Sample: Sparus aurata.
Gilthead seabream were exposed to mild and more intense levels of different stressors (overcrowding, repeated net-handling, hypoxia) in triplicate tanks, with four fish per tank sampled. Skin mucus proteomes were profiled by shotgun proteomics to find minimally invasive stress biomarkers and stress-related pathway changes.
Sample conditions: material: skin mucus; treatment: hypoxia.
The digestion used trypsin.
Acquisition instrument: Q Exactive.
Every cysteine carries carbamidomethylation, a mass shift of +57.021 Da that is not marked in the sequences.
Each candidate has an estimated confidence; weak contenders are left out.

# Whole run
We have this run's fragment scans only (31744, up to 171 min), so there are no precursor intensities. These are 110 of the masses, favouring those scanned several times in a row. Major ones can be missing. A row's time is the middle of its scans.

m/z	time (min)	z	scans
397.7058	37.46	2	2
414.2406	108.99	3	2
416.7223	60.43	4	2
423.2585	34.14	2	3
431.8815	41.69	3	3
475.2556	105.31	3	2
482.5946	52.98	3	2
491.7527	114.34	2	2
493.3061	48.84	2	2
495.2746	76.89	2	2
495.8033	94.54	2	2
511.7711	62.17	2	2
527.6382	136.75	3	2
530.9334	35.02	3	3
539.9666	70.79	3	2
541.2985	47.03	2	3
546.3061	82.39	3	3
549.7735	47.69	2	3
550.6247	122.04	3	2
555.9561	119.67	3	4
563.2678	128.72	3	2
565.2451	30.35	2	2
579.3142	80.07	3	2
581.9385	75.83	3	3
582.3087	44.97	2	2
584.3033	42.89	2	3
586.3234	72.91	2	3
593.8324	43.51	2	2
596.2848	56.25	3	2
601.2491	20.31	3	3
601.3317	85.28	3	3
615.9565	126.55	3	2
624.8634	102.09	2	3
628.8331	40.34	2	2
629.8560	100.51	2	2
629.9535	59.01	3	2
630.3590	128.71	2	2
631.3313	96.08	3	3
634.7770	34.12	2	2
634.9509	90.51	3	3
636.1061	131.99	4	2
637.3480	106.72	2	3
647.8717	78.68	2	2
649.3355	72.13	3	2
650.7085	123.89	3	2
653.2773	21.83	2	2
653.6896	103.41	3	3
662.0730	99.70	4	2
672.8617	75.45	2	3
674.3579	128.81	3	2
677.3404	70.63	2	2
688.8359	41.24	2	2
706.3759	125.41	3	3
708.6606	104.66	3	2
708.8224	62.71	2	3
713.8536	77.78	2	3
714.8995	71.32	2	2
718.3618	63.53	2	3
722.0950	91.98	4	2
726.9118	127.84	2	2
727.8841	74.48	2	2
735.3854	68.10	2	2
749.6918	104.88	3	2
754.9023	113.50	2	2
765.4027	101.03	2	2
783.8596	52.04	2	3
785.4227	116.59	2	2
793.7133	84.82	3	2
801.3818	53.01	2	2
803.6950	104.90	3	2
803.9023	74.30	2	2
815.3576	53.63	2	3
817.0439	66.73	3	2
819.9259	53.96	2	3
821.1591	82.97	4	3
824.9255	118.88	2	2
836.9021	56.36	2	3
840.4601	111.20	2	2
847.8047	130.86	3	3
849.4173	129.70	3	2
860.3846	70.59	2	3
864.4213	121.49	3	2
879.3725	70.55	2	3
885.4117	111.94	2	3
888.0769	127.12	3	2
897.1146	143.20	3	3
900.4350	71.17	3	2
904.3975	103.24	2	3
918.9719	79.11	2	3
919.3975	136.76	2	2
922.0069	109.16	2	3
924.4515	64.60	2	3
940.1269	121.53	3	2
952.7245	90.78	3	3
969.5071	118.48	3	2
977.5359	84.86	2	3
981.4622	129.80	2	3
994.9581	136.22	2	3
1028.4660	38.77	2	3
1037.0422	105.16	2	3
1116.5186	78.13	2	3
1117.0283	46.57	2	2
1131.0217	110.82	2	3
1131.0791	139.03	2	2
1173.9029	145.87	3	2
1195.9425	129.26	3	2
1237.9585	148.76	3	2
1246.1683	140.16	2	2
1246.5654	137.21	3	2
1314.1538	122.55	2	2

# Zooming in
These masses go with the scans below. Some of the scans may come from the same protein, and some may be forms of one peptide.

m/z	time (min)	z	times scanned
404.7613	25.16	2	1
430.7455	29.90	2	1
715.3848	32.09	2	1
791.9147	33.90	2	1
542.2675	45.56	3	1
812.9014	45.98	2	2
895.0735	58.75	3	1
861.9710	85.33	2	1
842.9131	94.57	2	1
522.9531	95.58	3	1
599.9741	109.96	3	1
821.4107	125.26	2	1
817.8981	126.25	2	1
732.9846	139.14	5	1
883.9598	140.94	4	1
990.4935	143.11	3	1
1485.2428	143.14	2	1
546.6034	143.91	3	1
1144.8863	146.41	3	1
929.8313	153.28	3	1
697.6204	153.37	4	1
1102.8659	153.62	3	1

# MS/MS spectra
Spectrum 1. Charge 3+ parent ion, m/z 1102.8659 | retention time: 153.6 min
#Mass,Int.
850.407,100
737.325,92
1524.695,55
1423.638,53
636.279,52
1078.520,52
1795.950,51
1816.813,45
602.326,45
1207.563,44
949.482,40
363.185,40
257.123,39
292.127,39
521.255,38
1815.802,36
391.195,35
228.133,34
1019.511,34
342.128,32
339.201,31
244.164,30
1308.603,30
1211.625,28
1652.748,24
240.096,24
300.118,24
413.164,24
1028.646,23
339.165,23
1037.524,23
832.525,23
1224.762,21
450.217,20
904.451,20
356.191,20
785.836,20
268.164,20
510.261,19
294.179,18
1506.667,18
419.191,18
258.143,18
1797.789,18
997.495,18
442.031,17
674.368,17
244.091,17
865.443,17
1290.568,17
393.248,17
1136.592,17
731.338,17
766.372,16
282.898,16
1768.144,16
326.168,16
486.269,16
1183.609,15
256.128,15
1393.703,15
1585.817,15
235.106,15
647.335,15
First choice: VSFGVDFLTAVQQVYQTDTEEVLTDASSEK
Match confidence: near certain, 99%
From: Tubulin-specific chaperone E (tbce, A0A671VGP7)
Explained peaks: 363.185 y3 | 450.217 y4 | 521.255 y5 | 636.279 y6 | 737.325 y7 | 850.407 y8 | 949.482 y9 | 1078.520 y10 | 1207.563 y11 | 1308.603 y12 | 1423.638 y13 | 1524.695 y14 | 1652.748 y15 | 1815.802 y16 | 391.195 b4 | 865.443 b8 | 1037.524 b10 | 1136.592 b11 | 258.143 y2-H2O | 1506.667 y14-H2O | 1797.789 y16-H2O | 1019.511 b10-H2O | 228.133 int. VQ | 235.106 int. SF | 257.123 int. QQ | 292.127 int. YQ | 356.191 int. VQQ | 419.191 int. FGVD | 1816.813 y16 iso1

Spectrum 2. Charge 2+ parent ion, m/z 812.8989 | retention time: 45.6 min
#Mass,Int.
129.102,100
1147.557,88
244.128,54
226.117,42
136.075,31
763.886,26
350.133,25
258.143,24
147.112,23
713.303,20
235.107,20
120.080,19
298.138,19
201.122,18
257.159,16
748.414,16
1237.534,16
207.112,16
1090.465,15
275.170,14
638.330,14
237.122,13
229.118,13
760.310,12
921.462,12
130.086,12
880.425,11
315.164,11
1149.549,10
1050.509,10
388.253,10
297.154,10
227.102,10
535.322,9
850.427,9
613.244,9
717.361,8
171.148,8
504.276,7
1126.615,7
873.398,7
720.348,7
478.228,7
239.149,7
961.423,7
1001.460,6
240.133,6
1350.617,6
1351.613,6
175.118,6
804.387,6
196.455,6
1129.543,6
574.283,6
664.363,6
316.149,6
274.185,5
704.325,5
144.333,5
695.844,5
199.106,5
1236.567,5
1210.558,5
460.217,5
First choice: YADKPEAGEEFIQK
Match confidence: near certain, 99%
From: 3-hydroxyacyl-CoA dehydrogenase (HADH, A0A671WSK9)
Explained peaks: 147.112 y1 | 275.170 y2 | 388.253 y3 | 535.322 y4 | 664.363 y5 | 850.427 y7 | 921.462 y8 | 1050.509 y9 | 1147.557 y10 | 574.283 y10++ | 638.330 y11++ | 695.844 y12++ | 235.107 b2 | 350.133 b3 | 478.228 b4 | 704.325 b6 | 961.423 b9 | 1090.465 b10 | 1237.534 b11 | 1350.617 b12 | 129.102 y1-H2O | 130.086 y1-NH3 | 257.159 y2-H2O | 258.143 y2-NH3 | 1129.543 y10-H2O | 460.217 b4-H2O | 207.112 a2 | 804.387 precursor-NH3++ | 199.106 int. PE-CO | 227.102 int. PE | 244.128 int. DK | 298.138 int. PEA | 315.164 int. ADK | 613.244 int. PEAGEE | 120.080 immonium F | 136.075 immonium Y | 1351.613 b12 iso1

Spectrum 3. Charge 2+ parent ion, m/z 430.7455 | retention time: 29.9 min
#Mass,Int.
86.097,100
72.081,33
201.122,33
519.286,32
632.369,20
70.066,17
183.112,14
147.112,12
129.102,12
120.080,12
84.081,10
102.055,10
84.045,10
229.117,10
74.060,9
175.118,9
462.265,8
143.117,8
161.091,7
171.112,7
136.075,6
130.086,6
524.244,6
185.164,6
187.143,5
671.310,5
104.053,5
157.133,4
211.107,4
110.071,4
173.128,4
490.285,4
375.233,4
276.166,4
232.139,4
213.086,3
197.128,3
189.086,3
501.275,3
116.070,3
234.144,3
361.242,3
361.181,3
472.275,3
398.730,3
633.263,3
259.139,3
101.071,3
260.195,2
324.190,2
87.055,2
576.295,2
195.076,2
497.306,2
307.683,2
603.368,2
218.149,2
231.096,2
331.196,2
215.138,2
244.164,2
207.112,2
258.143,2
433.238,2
First choice: EVLGSVTR
Match confidence: near certain, 98%
From: UDP-N-acetylhexosamine pyrophosphorylase (UAP1, A0A671W0J6)
Explained peaks: 175.118 y1 | 276.166 y2 | 375.233 y3 | 462.265 y4 | 519.286 y5 | 632.369 y6 | 229.117 b2 | 259.139 y2-NH3 | 501.275 y5-H2O | 307.683 y6-H2O++ | 211.107 b2-H2O | 324.190 b3-H2O | 102.055 a1 | 201.122 a2 | 143.117 int. LG-CO | 171.112 int. LG | 258.143 int. LGS | 72.081 immonium V | 74.060 immonium T | 84.045 immonium E-H2O | 86.097 immonium L/I

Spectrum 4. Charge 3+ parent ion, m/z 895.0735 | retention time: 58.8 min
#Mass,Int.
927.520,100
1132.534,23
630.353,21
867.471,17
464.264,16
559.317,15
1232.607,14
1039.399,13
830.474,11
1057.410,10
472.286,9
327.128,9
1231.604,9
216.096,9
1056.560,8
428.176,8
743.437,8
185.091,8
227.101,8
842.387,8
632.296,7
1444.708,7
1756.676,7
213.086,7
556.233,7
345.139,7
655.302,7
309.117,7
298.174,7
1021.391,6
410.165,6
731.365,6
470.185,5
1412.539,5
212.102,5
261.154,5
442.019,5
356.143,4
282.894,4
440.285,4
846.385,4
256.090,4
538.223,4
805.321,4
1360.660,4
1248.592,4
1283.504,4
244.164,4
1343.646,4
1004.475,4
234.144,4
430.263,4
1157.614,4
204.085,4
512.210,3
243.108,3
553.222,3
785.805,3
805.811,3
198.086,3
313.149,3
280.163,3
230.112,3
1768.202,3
First choice: ESQNADSHSTPEENTEPSLASPLSR
Match confidence: near certain, 99%
From: Abraxas 2, BRISC complex subunit (ABRAXAS2, A0A671TRD2)
Explained peaks: 472.286 y4 | 559.317 y5 | 280.163 y5++ | 630.353 y6 | 743.437 y7 | 830.474 y8 | 927.520 y9 | 464.264 y9++ | 1056.560 y10 | 1157.614 y11 | 345.139 b3 | 1057.410 b10 | 1283.504 b12 | 1412.539 b13 | 1756.676 b16 | 327.128 b3-H2O | 512.210 b5-H2O | 1039.399 b10-H2O | 805.321 b15-H2O++ | 805.811 b15-NH3++ | 185.091 int. PS | 198.086 int. SQ-H2O | 216.096 int. SQ | 227.101 int. PE | 243.108 int. QN | 298.174 int. PSL | 356.143 int. PEE | 470.185 int. PEEN

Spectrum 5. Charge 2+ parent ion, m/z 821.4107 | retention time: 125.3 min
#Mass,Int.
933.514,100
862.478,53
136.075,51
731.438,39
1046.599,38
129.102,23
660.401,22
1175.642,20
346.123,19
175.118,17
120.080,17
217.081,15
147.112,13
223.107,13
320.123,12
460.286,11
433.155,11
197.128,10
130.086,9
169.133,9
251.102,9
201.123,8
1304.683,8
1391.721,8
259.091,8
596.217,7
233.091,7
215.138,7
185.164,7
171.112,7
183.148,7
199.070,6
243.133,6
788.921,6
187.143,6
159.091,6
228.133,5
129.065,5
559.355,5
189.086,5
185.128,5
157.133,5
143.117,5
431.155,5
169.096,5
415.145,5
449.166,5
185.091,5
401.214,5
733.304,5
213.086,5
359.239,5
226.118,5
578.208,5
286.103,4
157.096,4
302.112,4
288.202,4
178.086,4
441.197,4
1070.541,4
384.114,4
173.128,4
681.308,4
First choice: YSSEEIAMATVTALR
Match confidence: near certain, 99%
From: Fructose-bisphosphate aldolase (ALDOC, A0A671WRF5)
Explained peaks: 175.118 y1 | 288.202 y2 | 359.239 y3 | 460.286 y4 | 559.355 y5 | 660.401 y6 | 731.438 y7 | 862.478 y8 | 933.514 y9 | 1046.599 y10 | 1175.642 y11 | 1304.683 y12 | 1391.721 y13 | 251.102 b2 | 596.217 b5 | 233.091 b2-H2O | 320.123 b3-H2O | 449.166 b4-H2O | 578.208 b5-H2O | 223.107 a2 | 157.133 int. IA-CO | 173.128 int. TV-CO | 185.128 int. IA | 189.086 int. SE-CO | 199.070 int. SE-H2O | 201.123 int. TV | 215.138 int. EI-CO | 217.081 int. SE | 243.133 int. EI | 259.091 int. EE | 346.123 int. SEE | 433.155 int. SSEE | 136.075 immonium Y

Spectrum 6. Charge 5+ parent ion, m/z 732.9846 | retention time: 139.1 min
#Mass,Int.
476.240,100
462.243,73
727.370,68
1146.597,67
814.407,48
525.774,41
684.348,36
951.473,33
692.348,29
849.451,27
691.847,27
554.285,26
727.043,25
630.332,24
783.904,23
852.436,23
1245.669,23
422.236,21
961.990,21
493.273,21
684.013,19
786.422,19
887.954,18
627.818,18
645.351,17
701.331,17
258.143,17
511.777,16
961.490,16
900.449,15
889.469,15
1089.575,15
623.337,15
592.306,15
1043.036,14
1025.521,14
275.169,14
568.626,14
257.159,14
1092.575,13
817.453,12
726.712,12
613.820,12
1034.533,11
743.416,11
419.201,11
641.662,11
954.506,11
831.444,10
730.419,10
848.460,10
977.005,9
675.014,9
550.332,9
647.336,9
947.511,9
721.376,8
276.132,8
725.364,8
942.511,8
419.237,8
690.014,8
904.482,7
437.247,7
First choice: HVTVIGGGQMGAGIAQVAASTGHSVTLVDTNDDILKK
Match confidence: toss-up, 60%
From: 3-hydroxyacyl-CoA dehydrogenase (HADH, A0A671WSK9), if the peptide is right
Explained peaks: 1043.036 y20++ | 1092.575 y21++ | 437.247 b4 | 550.332 b5 | 849.451 b9 | 1034.533 y20-NH3++ | 419.237 b4-H2O | 831.444 b9-H2O

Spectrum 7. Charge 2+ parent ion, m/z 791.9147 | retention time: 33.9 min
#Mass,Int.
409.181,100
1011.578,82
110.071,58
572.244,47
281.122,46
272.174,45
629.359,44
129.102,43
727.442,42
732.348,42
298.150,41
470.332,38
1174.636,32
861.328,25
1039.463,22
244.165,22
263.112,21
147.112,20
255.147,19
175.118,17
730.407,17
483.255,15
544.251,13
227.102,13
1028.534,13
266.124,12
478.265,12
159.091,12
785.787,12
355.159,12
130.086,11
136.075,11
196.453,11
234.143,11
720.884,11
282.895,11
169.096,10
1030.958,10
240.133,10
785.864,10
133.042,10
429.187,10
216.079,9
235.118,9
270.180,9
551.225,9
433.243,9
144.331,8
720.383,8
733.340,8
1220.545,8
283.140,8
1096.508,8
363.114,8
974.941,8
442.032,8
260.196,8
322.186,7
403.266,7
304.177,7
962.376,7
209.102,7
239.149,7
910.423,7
First choice: [+42.0106]-THQYPALTPEQKK
Match confidence: near certain, 99%
From: Fructose-bisphosphate aldolase (ALDOC, A0A671WRF5)
Explained peaks: 147.112 y1 | 403.266 y3 | 629.359 y5 | 730.407 y6 | 1011.578 y9 | 1174.636 y10 | 720.383 y12++ | 281.122 b2 | 409.181 b3 | 572.244 b4 | 129.102 y1-H2O | 130.086 y1-NH3 | 263.112 b2-H2O | 544.251 a4 | 169.096 int. PA | 227.102 int. PE | 266.124 int. HQ | 355.159 int. PEQ | 429.187 int. HQY | 483.255 int. PEQK | 110.071 immonium H | 136.075 immonium Y | 720.884 y12++ iso1

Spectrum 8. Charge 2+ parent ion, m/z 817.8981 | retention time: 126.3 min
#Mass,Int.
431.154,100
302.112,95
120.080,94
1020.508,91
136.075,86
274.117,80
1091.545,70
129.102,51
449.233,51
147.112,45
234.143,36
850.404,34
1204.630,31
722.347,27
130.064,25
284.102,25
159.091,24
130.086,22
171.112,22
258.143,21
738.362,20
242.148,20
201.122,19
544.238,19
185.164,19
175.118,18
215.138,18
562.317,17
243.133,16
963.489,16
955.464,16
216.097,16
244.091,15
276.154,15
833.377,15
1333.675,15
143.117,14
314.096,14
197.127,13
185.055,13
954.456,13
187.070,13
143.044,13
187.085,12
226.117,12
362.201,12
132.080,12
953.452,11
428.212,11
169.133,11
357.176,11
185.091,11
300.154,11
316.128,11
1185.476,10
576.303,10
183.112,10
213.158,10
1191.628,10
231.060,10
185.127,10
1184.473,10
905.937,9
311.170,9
First choice: DWELAGLQCISQSK
Match confidence: near certain, 99%
From: UDP-N-acetylhexosamine pyrophosphorylase (UAP1, A0A671W0J6)
Explained peaks: 147.112 y1 | 234.143 y2 | 362.201 y3 | 449.233 y4 | 562.317 y5 | 722.347 y6 | 850.404 y7 | 963.489 y8 | 1020.508 y9 | 1091.545 y10 | 1204.630 y11 | 1333.675 y12 | 302.112 b2 | 431.154 b3 | 544.238 b4 | 129.102 y1-H2O | 130.086 y1-NH3 | 833.377 y7-NH3 | 284.102 b2-H2O | 274.117 a2 | 143.117 int. GL-CO | 171.112 int. GL | 183.112 int. IS-H2O | 185.127 int. LA | 201.122 int. IS | 215.138 int. EL-CO | 216.097 int. SQ | 242.148 int. LQ | 243.133 int. EL | 316.128 int. WE | 159.091 immonium W

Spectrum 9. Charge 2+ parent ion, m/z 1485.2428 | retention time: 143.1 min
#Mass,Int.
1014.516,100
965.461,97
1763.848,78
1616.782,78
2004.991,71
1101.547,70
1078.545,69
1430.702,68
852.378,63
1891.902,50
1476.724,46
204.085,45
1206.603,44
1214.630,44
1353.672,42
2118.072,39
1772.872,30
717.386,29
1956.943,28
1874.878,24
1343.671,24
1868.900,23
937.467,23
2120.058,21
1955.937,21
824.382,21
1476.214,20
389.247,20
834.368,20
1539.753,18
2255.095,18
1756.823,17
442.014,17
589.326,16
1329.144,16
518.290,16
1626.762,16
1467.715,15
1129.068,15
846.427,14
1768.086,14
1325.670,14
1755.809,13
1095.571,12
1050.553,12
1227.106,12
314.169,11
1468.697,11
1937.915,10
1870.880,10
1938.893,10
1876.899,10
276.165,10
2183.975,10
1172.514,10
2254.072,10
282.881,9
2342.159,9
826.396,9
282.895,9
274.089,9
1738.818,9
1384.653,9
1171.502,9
First choice: LAEADQSHLLQFWSELSPAEQAELTR
Match confidence: near certain, 99%
From: UDP-N-acetylhexosamine pyrophosphorylase (UAP1, A0A671W0J6)
Explained peaks: 276.165 y2 | 389.247 y3 | 518.290 y4 | 589.326 y5 | 717.386 y6 | 846.427 y7 | 1014.516 y9 | 1101.547 y10 | 1214.630 y11 | 1343.671 y12 | 1430.702 y13 | 1616.782 y14 | 1763.848 y15 | 1891.902 y16 | 2004.991 y17 | 2118.072 y18 | 2342.159 y20 | 314.169 b3 | 852.378 b8 | 965.461 b9 | 1078.545 b10 | 1206.603 b11 | 1353.672 b12 | 1539.753 b13 | 1755.809 b15 | 1868.900 b16 | 1955.937 b17 | 1325.670 y12-H2O | 1874.878 y16-NH3 | 1227.106 y21-NH3++ | 1384.653 y24-NH3++ | 834.368 b8-H2O | 1937.915 b17-H2O | 1938.893 b17-NH3 | 824.382 a8 | 937.467 a9 | 1050.553 a10 | 1476.214 precursor-H2O++ | 1476.724 precursor-NH3++ | 1756.823 b15 iso1 | 1956.943 b17 iso1

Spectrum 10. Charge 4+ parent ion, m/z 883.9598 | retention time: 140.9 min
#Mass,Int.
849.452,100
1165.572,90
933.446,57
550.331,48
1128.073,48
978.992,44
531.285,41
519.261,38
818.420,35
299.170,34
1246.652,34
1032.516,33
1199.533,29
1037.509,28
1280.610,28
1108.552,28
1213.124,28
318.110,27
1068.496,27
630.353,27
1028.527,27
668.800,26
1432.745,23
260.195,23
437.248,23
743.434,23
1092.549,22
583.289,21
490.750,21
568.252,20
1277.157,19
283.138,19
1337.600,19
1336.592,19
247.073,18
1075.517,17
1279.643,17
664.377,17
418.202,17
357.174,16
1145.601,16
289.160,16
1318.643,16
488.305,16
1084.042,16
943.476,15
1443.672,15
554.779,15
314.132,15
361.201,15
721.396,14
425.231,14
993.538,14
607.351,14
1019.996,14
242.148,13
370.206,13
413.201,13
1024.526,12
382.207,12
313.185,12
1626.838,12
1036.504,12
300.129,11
First choice: HVTVIGGGQMGAGIAQVAASTGHSVTLVDTNDDILK
Match confidence: near certain, 99%
From: 3-hydroxyacyl-CoA dehydrogenase (HADH, A0A671WSK9)
Explained peaks: 260.195 y2 | 488.305 y4 | 818.420 y7 | 933.446 y8 | 1032.516 y9 | 1145.601 y10 | 1246.652 y11 | 1432.745 y13 | 1626.838 y15 | 943.476 y18++ | 978.992 y19++ | 1028.527 y20++ | 1092.549 y21++ | 1128.073 y22++ | 1213.124 y24++ | 1277.157 y26++ | 437.248 b4 | 550.331 b5 | 607.351 b6 | 664.377 b7 | 721.396 b8 | 361.201 b8++ | 849.452 b9 | 425.231 b9++ | 490.750 b10++ | 1037.509 b11 | 519.261 b11++ | 1108.552 b12 | 554.779 b12++ | 1165.572 b13 | 583.289 b13++ | 1084.042 y21-NH3++ | 242.148 int. AGI | 299.170 int. AQV | 300.129 int. GGGQ | 313.185 int. IAQ | 370.206 int. GIAQ

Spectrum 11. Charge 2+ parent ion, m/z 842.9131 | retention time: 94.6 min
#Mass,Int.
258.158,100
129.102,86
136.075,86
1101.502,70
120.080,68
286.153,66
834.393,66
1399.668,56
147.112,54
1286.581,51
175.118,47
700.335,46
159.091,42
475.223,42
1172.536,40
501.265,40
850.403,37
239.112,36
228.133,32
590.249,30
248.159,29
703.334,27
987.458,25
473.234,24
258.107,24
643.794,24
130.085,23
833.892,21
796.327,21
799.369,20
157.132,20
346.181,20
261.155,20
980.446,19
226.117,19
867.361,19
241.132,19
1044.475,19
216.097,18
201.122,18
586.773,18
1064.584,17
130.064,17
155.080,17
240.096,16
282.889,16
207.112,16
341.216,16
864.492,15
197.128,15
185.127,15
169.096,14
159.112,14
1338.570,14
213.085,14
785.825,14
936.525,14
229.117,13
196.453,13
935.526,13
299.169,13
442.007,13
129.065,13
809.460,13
First choice: WVLNAGGHFIDENGR
Match confidence: near certain, 99%
From: UDP-N-acetylhexosamine pyrophosphorylase (UAP1, A0A671W0J6)
Explained peaks: 175.118 y1 | 346.181 y3 | 475.223 y4 | 590.249 y5 | 703.334 y6 | 850.403 y7 | 987.458 y8 | 1044.475 y9 | 1101.502 y10 | 1172.536 y11 | 586.773 y11++ | 1286.581 y12 | 643.794 y12++ | 1399.668 y13 | 700.335 y13++ | 286.153 b2 | 258.158 a2 | 834.393 precursor-NH3++ | 129.065 int. AG | 201.122 int. ID-CO | 228.133 int. LN | 229.117 int. ID | 299.169 int. LNA | 120.080 immonium F | 159.091 immonium W

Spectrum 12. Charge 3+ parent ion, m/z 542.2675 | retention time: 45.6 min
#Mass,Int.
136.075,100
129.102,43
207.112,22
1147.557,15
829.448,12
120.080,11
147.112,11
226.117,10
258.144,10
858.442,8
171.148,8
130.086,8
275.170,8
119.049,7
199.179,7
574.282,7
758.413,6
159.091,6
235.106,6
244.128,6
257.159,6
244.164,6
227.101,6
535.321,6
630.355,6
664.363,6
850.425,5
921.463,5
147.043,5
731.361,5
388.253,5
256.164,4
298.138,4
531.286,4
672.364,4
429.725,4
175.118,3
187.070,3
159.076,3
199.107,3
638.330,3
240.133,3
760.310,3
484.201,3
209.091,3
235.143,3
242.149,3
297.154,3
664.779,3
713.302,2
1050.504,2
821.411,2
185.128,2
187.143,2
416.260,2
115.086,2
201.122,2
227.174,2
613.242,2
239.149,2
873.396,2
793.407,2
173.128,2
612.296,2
Same neutral mass as scan 2, in a different charge state and at about the same time. The peaks in common include scan 2's y4, y5, y7, y8, y9, y10, y10++ and y11++.
First choice: YADKPEAGEEFIQK
Match confidence: near certain, 99%
From: 3-hydroxyacyl-CoA dehydrogenase (HADH, A0A671WSK9)
Explained peaks: 147.112 y1 | 275.170 y2 | 388.253 y3 | 535.321 y4 | 664.363 y5 | 793.407 y6 | 850.425 y7 | 921.463 y8 | 1050.504 y9 | 1147.557 y10 | 574.282 y10++ | 638.330 y11++ | 731.361 y13++ | 235.106 b2 | 129.102 y1-H2O | 130.086 y1-NH3 | 257.159 y2-H2O | 258.144 y2-NH3 | 207.112 a2 | 159.076 int. AD-CO | 187.070 int. AD | 199.107 int. PE-CO | 209.091 int. PE-H2O | 227.101 int. PE | 242.149 int. IQ | 244.128 int. DK | 298.138 int. PEA | 484.201 int. PEAGE | 613.242 int. PEAGEE | 120.080 immonium F | 136.075 immonium Y

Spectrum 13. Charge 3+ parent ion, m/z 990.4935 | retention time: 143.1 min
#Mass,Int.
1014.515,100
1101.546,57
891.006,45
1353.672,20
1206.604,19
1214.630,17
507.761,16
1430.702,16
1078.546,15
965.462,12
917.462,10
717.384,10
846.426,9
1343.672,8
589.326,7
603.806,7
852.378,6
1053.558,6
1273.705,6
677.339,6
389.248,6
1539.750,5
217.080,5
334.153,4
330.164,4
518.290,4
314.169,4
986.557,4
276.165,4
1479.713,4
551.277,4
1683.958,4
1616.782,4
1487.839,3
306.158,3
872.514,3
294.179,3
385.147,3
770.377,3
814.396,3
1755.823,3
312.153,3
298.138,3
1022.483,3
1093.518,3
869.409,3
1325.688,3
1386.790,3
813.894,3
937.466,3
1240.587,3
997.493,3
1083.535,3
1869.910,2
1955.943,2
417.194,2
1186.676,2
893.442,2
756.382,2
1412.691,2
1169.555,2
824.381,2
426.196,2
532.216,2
The same neutral mass as scan 9, at another charge and at about the same time. Recurring here: scan 9's y6, y7, y9, y10, y11, y12, y13 and y14.
First choice: LAEADQSHLLQFWSELSPAEQAELTR
Match confidence: near certain, 99%
From: UDP-N-acetylhexosamine pyrophosphorylase (UAP1, A0A671W0J6)
Explained peaks: 276.165 y2 | 389.248 y3 | 518.290 y4 | 589.326 y5 | 717.384 y6 | 846.426 y7 | 917.462 y8 | 1014.515 y9 | 507.761 y9++ | 1101.546 y10 | 551.277 y10++ | 1214.630 y11 | 1343.672 y12 | 1430.702 y13 | 1616.782 y14 | 314.169 b3 | 852.378 b8 | 965.462 b9 | 1078.546 b10 | 1206.604 b11 | 603.806 b11++ | 1353.672 b12 | 677.339 b12++ | 1539.750 b13 | 770.377 b13++ | 813.894 b14++ | 1755.823 b15 | 1955.943 b17 | 997.493 y9-NH3 | 1083.535 y10-H2O | 1412.691 y13-H2O | 869.409 b15-H2O++ | 824.381 a8 | 937.466 a9 | 217.080 int. SE | 298.138 int. PAE | 306.158 int. FW-CO | 312.153 int. SEL-H2O | 330.164 int. SEL | 334.153 int. FW | 417.194 int. SELS | 426.196 int. PAEQ | 814.396 b14++ iso1

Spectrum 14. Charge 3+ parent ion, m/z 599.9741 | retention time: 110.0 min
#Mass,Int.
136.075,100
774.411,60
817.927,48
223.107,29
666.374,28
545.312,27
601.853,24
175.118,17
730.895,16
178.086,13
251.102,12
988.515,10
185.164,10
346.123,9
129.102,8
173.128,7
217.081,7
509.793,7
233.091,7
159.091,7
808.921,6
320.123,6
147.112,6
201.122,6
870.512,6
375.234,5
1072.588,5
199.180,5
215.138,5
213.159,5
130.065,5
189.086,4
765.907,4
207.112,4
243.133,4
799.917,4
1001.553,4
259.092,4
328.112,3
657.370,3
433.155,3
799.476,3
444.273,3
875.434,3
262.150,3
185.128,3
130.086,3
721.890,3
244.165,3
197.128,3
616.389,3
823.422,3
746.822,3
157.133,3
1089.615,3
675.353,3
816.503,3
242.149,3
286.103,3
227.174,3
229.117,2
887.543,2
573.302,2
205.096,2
Relative to scan 5, the neutral mass is about 156.09 Da heavier. The peaks in common include scan 5's b2 and y1. Moved by the same mass: that scan's y4 to 616.389 (y5 here), y6 to 816.503 (y7 here), y7 to 887.543 (y8 here), y9 to 1089.615 (y10 here).
First choice: YSSEEIAMATVTALRR
Match confidence: near certain, 99%
From: Fructose-bisphosphate aldolase (ALDOC, A0A671WRF5)
Explained peaks: 175.118 y1 | 616.389 y5 | 816.503 y7 | 887.543 y8 | 444.273 y8++ | 509.793 y9++ | 1089.615 y10 | 545.312 y10++ | 601.853 y11++ | 666.374 y12++ | 730.895 y13++ | 774.411 y14++ | 817.927 y15++ | 251.102 b2 | 799.476 y7-NH3 | 870.512 y8-NH3 | 1001.553 y9-NH3 | 1072.588 y10-NH3 | 657.370 y12-H2O++ | 721.890 y13-H2O++ | 808.921 y15-H2O++ | 233.091 b2-H2O | 320.123 b3-H2O | 223.107 a2 | 157.133 int. IA-CO | 173.128 int. TV-CO | 185.128 int. IA | 189.086 int. SE-CO | 201.122 int. TV | 215.138 int. EI-CO | 217.081 int. SE | 243.133 int. EI | 259.092 int. EE | 328.112 int. SEE-H2O | 346.123 int. SEE | 433.155 int. SSEE | 136.075 immonium Y

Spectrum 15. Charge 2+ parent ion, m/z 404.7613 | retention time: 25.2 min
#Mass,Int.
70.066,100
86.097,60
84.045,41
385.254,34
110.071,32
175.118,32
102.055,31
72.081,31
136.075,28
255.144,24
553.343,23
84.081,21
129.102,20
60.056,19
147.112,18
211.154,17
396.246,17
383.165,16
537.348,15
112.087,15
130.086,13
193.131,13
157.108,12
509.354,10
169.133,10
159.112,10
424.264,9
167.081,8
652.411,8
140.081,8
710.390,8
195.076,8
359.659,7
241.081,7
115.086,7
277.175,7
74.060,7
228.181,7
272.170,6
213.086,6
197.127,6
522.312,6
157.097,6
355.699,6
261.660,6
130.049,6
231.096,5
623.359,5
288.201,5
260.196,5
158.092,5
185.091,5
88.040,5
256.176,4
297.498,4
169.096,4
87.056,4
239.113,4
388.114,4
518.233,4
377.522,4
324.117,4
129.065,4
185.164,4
First choice: RVPAIPR
Match confidence: near certain, 99%
From: UDP-N-acetylhexosamine pyrophosphorylase (UAP1, A0A671W0J6)
Explained peaks: 175.118 y1 | 272.170 y2 | 385.254 y3 | 553.343 y5 | 277.175 y5++ | 652.411 y6 | 256.176 b2 | 424.264 b4 | 537.348 b5 | 157.108 y1-H2O | 158.092 y1-NH3 | 255.144 y2-NH3 | 228.181 a2 | 509.354 a5 | 396.246 precursor-NH3++ | 169.096 int. PA | 169.133 int. VP-CO | 197.127 int. VP | 70.066 immonium P | 72.081 immonium V | 86.097 immonium L/I | 112.087 immonium R-NH3

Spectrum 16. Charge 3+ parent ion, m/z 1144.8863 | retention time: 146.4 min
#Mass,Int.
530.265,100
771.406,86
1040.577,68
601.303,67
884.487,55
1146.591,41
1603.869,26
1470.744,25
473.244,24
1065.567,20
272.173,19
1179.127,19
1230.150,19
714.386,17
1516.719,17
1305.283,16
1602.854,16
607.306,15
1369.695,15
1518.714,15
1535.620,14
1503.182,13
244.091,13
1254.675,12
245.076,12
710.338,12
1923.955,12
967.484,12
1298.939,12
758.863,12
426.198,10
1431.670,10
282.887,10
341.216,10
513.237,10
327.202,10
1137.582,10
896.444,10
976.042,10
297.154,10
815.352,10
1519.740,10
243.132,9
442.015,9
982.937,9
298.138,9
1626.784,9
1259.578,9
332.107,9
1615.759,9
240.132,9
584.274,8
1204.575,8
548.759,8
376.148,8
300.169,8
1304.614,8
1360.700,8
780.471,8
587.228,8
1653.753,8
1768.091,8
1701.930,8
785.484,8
First choice: WIEDEAANGGYDVDISNITDDVGVLGIAGPNSR
Match confidence: very likely, 90%
From: Dimethylglycine dehydrogenase, mitochondrial (DMGDH, A0A671VKX2)
Explained peaks: 473.244 y4 | 530.265 y5 | 601.303 y6 | 714.386 y7 | 771.406 y8 | 884.487 y9 | 1040.577 y11 | 1254.675 y13 | 1369.695 y14 | 1470.744 y15 | 300.169 b2 | 815.352 b7 | 1535.620 b14 | 513.237 y5-NH3 | 584.274 y6-NH3 | 272.173 a2 | 243.132 int. IE | 245.076 int. ED | 327.202 int. GVLG | 332.107 int. TDD
Apparently also in the isolation window: VQDDEVGDGTTSVTVLAAELLR (2+, m/z 1144.59): 587.228 b5 | 785.484 y7 | 1602.854 y16 | 1701.930 y17

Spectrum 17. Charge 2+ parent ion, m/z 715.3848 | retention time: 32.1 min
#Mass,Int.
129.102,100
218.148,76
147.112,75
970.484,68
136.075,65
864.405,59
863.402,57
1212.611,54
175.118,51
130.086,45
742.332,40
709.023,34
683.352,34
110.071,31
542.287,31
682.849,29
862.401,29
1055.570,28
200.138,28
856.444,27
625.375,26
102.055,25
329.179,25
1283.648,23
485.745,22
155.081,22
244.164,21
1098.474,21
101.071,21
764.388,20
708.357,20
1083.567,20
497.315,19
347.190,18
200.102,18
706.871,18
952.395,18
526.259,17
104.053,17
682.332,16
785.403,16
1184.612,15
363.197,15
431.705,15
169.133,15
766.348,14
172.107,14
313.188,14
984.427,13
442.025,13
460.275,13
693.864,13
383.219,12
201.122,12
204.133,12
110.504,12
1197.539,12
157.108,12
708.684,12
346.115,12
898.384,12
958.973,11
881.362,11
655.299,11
First choice: RLQVQCANIEAK
Match confidence: near certain, 99%
From: Nucleosome assembly protein 1-like 4a (nap1l4a, A0A671XFZ9)
Explained peaks: 147.112 y1 | 218.148 y2 | 347.190 y3 | 460.275 y4 | 497.315 b4 | 625.375 b5 | 785.403 b6 | 856.444 b7 | 970.484 b8 | 485.745 b8++ | 1083.567 b9 | 542.287 b9++ | 1212.611 b10 | 1283.648 b11 | 129.102 y1-H2O | 130.086 y1-NH3 | 200.138 y2-H2O | 201.122 y2-NH3 | 329.179 y3-H2O | 1055.570 a9 | 1184.612 a10 | 706.871 precursor-NH3++ | 346.115 int. CAN | 101.071 immonium Q | 102.055 immonium E

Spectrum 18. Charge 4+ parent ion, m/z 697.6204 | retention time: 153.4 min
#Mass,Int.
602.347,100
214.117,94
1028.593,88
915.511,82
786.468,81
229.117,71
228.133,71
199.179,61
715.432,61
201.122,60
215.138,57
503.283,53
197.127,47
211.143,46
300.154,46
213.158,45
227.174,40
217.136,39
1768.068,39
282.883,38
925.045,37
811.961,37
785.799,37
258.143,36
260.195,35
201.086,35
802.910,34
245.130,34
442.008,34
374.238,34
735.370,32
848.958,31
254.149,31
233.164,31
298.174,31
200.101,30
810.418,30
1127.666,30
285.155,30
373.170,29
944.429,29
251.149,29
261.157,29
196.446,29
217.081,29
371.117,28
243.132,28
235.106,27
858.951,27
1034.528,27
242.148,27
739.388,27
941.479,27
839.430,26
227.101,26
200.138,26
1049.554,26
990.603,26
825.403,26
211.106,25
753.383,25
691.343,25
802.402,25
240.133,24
First choice: NVSTSTDAVSVVQGSDLVIEAIVENLK
Match confidence: very likely, 90%
From: 3-hydroxyacyl-CoA dehydrogenase (HADH, A0A671WSK9)
Explained peaks: 260.195 y2 | 374.238 y3 | 503.283 y4 | 602.347 y5 | 715.432 y6 | 786.468 y7 | 915.511 y8 | 1028.593 y9 | 1127.666 y10 | 214.117 b2 | 944.429 b10-H2O | 240.133 int. AVS-H2O | 258.143 int. AVS | 285.155 int. VQG | 373.170 int. DAVS

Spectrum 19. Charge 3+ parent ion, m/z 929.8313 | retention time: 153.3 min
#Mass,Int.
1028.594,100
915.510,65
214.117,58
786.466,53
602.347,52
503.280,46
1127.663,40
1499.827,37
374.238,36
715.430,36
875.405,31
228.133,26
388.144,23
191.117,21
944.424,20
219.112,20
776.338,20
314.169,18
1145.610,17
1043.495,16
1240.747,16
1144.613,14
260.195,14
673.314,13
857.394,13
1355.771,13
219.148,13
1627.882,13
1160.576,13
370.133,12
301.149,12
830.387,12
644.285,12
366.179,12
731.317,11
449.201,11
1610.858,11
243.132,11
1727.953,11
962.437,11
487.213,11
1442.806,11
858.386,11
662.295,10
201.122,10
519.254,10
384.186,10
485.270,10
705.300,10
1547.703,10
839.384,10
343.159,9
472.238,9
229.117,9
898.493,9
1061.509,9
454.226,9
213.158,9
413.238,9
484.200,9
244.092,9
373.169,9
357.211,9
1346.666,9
The same neutral mass as scan 18, at another charge and at about the same time. Shared peaks include that scan's y3, y4, y5, y6, y7, y8, y9 and y10.
First choice: NVSTSTDAVSVVQGSDLVIEAIVENLK
Match confidence: very likely, 90%
From: 3-hydroxyacyl-CoA dehydrogenase (HADH, A0A671WSK9)
Explained peaks: 260.195 y2 | 374.238 y3 | 503.280 y4 | 602.347 y5 | 715.430 y6 | 786.466 y7 | 915.510 y8 | 1028.594 y9 | 1127.663 y10 | 1240.747 y11 | 1355.771 y12 | 1442.806 y13 | 1499.827 y14 | 1627.882 y15 | 214.117 b2 | 301.149 b3 | 705.300 b7 | 776.338 b8 | 875.405 b9 | 962.437 b10 | 1061.509 b11 | 1160.576 b12 | 1547.703 b16 | 357.211 y3-NH3 | 485.270 y4-H2O | 1610.858 y15-NH3 | 384.186 b4-H2O | 857.394 b9-H2O | 858.386 b9-NH3 | 944.424 b10-H2O | 1043.495 b11-H2O | 201.122 int. DL-CO | 213.158 int. LV | 228.133 int. VQ | 229.117 int. DL | 243.132 int. IE | 244.092 int. EN | 314.169 int. IEA | 343.159 int. VEN | 373.169 int. DAVS | 388.144 int. QGSD | 413.238 int. VIEA

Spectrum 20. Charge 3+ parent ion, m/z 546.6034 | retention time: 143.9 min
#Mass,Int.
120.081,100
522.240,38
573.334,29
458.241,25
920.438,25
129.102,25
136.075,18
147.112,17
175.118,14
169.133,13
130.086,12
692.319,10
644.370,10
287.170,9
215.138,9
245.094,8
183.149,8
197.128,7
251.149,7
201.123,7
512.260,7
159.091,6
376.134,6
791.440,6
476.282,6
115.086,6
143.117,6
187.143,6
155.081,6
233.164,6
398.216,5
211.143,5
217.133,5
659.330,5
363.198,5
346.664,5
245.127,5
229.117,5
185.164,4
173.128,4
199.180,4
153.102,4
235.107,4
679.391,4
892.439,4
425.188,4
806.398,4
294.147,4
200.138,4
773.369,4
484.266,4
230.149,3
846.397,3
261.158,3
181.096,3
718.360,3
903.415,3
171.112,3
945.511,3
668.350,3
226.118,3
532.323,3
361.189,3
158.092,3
First choice: FGGLHFFNPVPMM[+15.9949]K
Match confidence: very likely, 90%
Other contenders: FGGLHFFNPVPM[+15.9949]MK, long shot, 5%
Positional isomers that this scan does not fully resolve.
From: 3-hydroxyacyl-CoA dehydrogenase (HADH, A0A671WSK9)
Explained peaks for the first candidate: 147.112 y1 | 294.147 y2 | 425.188 y3 | 522.240 y4 | 718.360 y6 | 512.260 b5 | 659.330 b6 | 806.398 b7 | 920.438 b8 | 129.102 y1-H2O | 130.086 y1-NH3 | 230.149 y2-CH4SO | 361.189 y3-CH4SO | 458.241 y4-CH4SO | 903.415 b8-NH3 | 484.266 a5 | 892.439 a8 | 376.134 int. PMM[+15.9949] | 398.216 int. LHF | 120.081 immonium F

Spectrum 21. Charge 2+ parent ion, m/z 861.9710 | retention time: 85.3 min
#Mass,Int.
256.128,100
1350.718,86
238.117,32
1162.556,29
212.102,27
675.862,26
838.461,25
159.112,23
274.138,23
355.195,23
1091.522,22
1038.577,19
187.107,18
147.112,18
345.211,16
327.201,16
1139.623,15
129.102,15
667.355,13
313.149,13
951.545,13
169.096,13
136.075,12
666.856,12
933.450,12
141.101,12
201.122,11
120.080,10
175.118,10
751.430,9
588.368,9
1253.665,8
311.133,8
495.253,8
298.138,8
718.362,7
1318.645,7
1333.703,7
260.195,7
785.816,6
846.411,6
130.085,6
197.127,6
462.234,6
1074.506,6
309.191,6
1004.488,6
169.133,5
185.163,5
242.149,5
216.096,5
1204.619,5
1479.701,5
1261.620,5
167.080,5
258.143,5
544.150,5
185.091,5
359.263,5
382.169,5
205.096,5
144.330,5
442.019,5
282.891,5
First choice: VSSVPNTSLSYTQVIK
Match confidence: near certain, 99%
From: Abraxas 2, BRISC complex subunit (ABRAXAS2, A0A671TRD2)
Explained peaks: 147.112 y1 | 260.195 y2 | 359.263 y3 | 588.368 y5 | 751.430 y6 | 838.461 y7 | 951.545 y8 | 1038.577 y9 | 1139.623 y10 | 1253.665 y11 | 1350.718 y12 | 675.862 y12++ | 187.107 b2 | 274.138 b3 | 129.102 y1-H2O | 130.085 y1-NH3 | 1333.703 y12-NH3 | 666.856 y12-H2O++ | 667.355 y12-NH3++ | 169.096 b2-H2O | 256.128 b3-H2O | 355.195 b4-H2O | 159.112 a2 | 169.133 int. VP-CO | 197.127 int. VP | 201.122 int. SL | 212.102 int. PN | 216.096 int. NT | 313.149 int. PNT | 136.075 immonium Y

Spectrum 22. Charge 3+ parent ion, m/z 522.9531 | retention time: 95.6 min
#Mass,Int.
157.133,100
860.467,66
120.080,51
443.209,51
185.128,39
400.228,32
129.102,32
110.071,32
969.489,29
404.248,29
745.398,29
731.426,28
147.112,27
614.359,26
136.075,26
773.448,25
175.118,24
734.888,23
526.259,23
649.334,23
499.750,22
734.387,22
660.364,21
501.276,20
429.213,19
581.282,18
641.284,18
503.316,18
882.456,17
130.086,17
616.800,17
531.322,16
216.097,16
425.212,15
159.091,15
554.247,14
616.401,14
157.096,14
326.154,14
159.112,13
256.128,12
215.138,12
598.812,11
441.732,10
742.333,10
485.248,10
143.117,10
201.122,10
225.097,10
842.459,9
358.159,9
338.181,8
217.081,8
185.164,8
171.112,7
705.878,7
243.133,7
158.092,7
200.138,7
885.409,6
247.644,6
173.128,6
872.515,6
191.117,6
First choice: VGLTNISHMLTPAGR
Match confidence: near certain, 99%
From: Dimethylglycine dehydrogenase, mitochondrial (DMGDH, A0A671VKX2)
Explained peaks: 175.118 y1 | 400.228 y4 | 501.276 y5 | 614.359 y6 | 745.398 y7 | 882.456 y8 | 441.732 y8++ | 969.489 y9 | 485.248 y9++ | 598.812 y11++ | 649.334 y12++ | 705.878 y13++ | 734.387 y14++ | 157.096 b2 | 158.092 y1-NH3 | 129.102 a2 | 338.181 int. ISH | 110.071 immonium H | 734.888 y14++ iso1

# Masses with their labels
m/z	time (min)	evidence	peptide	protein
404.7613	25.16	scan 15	RVPAIPR	UAP1
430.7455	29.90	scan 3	EVLGSVTR	UAP1
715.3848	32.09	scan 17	RLQVQCANIEAK	nap1l4a
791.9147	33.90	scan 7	[+42.0106]-THQYPALTPEQKK	ALDOC
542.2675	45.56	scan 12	YADKPEAGEEFIQK	HADH
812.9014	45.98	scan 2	YADKPEAGEEFIQK	HADH
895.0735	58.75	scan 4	ESQNADSHSTPEENTEPSLASPLSR	ABRAXAS2
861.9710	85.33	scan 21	VSSVPNTSLSYTQVIK	ABRAXAS2
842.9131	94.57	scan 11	WVLNAGGHFIDENGR	UAP1
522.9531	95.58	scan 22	VGLTNISHMLTPAGR	DMGDH
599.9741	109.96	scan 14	YSSEEIAMATVTALRR	ALDOC
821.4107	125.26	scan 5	YSSEEIAMATVTALR	ALDOC
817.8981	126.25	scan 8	DWELAGLQCISQSK	UAP1
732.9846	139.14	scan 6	HVTVIGGGQMGAGIAQVAASTGHSVTLVDTNDDILKK (uncertain)	HADH, if the peptide is right
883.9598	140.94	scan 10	HVTVIGGGQMGAGIAQVAASTGHSVTLVDTNDDILK	HADH
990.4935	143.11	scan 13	LAEADQSHLLQFWSELSPAEQAELTR	UAP1
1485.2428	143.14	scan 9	LAEADQSHLLQFWSELSPAEQAELTR	UAP1
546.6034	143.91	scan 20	FGGLHFFNPVPMM[+15.9949]K (site uncertain)	HADH
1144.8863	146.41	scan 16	WIEDEAANGGYDVDISNITDDVGVLGIAGPNSR	DMGDH
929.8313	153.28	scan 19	NVSTSTDAVSVVQGSDLVIEAIVENLK	HADH
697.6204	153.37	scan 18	NVSTSTDAVSVVQGSDLVIEAIVENLK	HADH
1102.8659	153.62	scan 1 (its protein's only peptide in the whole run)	VSFGVDFLTAVQQVYQTDTEEVLTDASSEK	tbce (rests on one peptide)

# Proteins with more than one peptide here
- Scans 2, 10, 12, 18, 19 and 20: 4 peptides of 3-hydroxyacyl-CoA dehydrogenase (HADH, A0A671WSK9). These scans cover residues 24-59, 77-90, 94-120 and 161-174 of its 313 residues. Scan 6 may belong here too.
- Scans 3, 8, 9, 11, 13 and 15: 5 peptides of UDP-N-acetylhexosamine pyrophosphorylase (UAP1, A0A671W0J6). These scans cover residues 12-37, 76-83, 90-103 and 437-458 of its 524 residues.
- Scans 4 and 21: 2 peptides of Abraxas 2, BRISC complex subunit (ABRAXAS2, A0A671TRD2). These scans cover residues 176-191 and 265-289 of its 452 residues.
- Scans 5, 7 and 14: 3 peptides of Fructose-bisphosphate aldolase (ALDOC, A0A671WRF5). These scans cover residues 63-75 and 305-320 of its 424 residues.
- Scans 16 and 22: 2 peptides of Dimethylglycine dehydrogenase, mitochondrial (DMGDH, A0A671VKX2). These scans cover residues 567-581 and 611-643 of its 870 residues.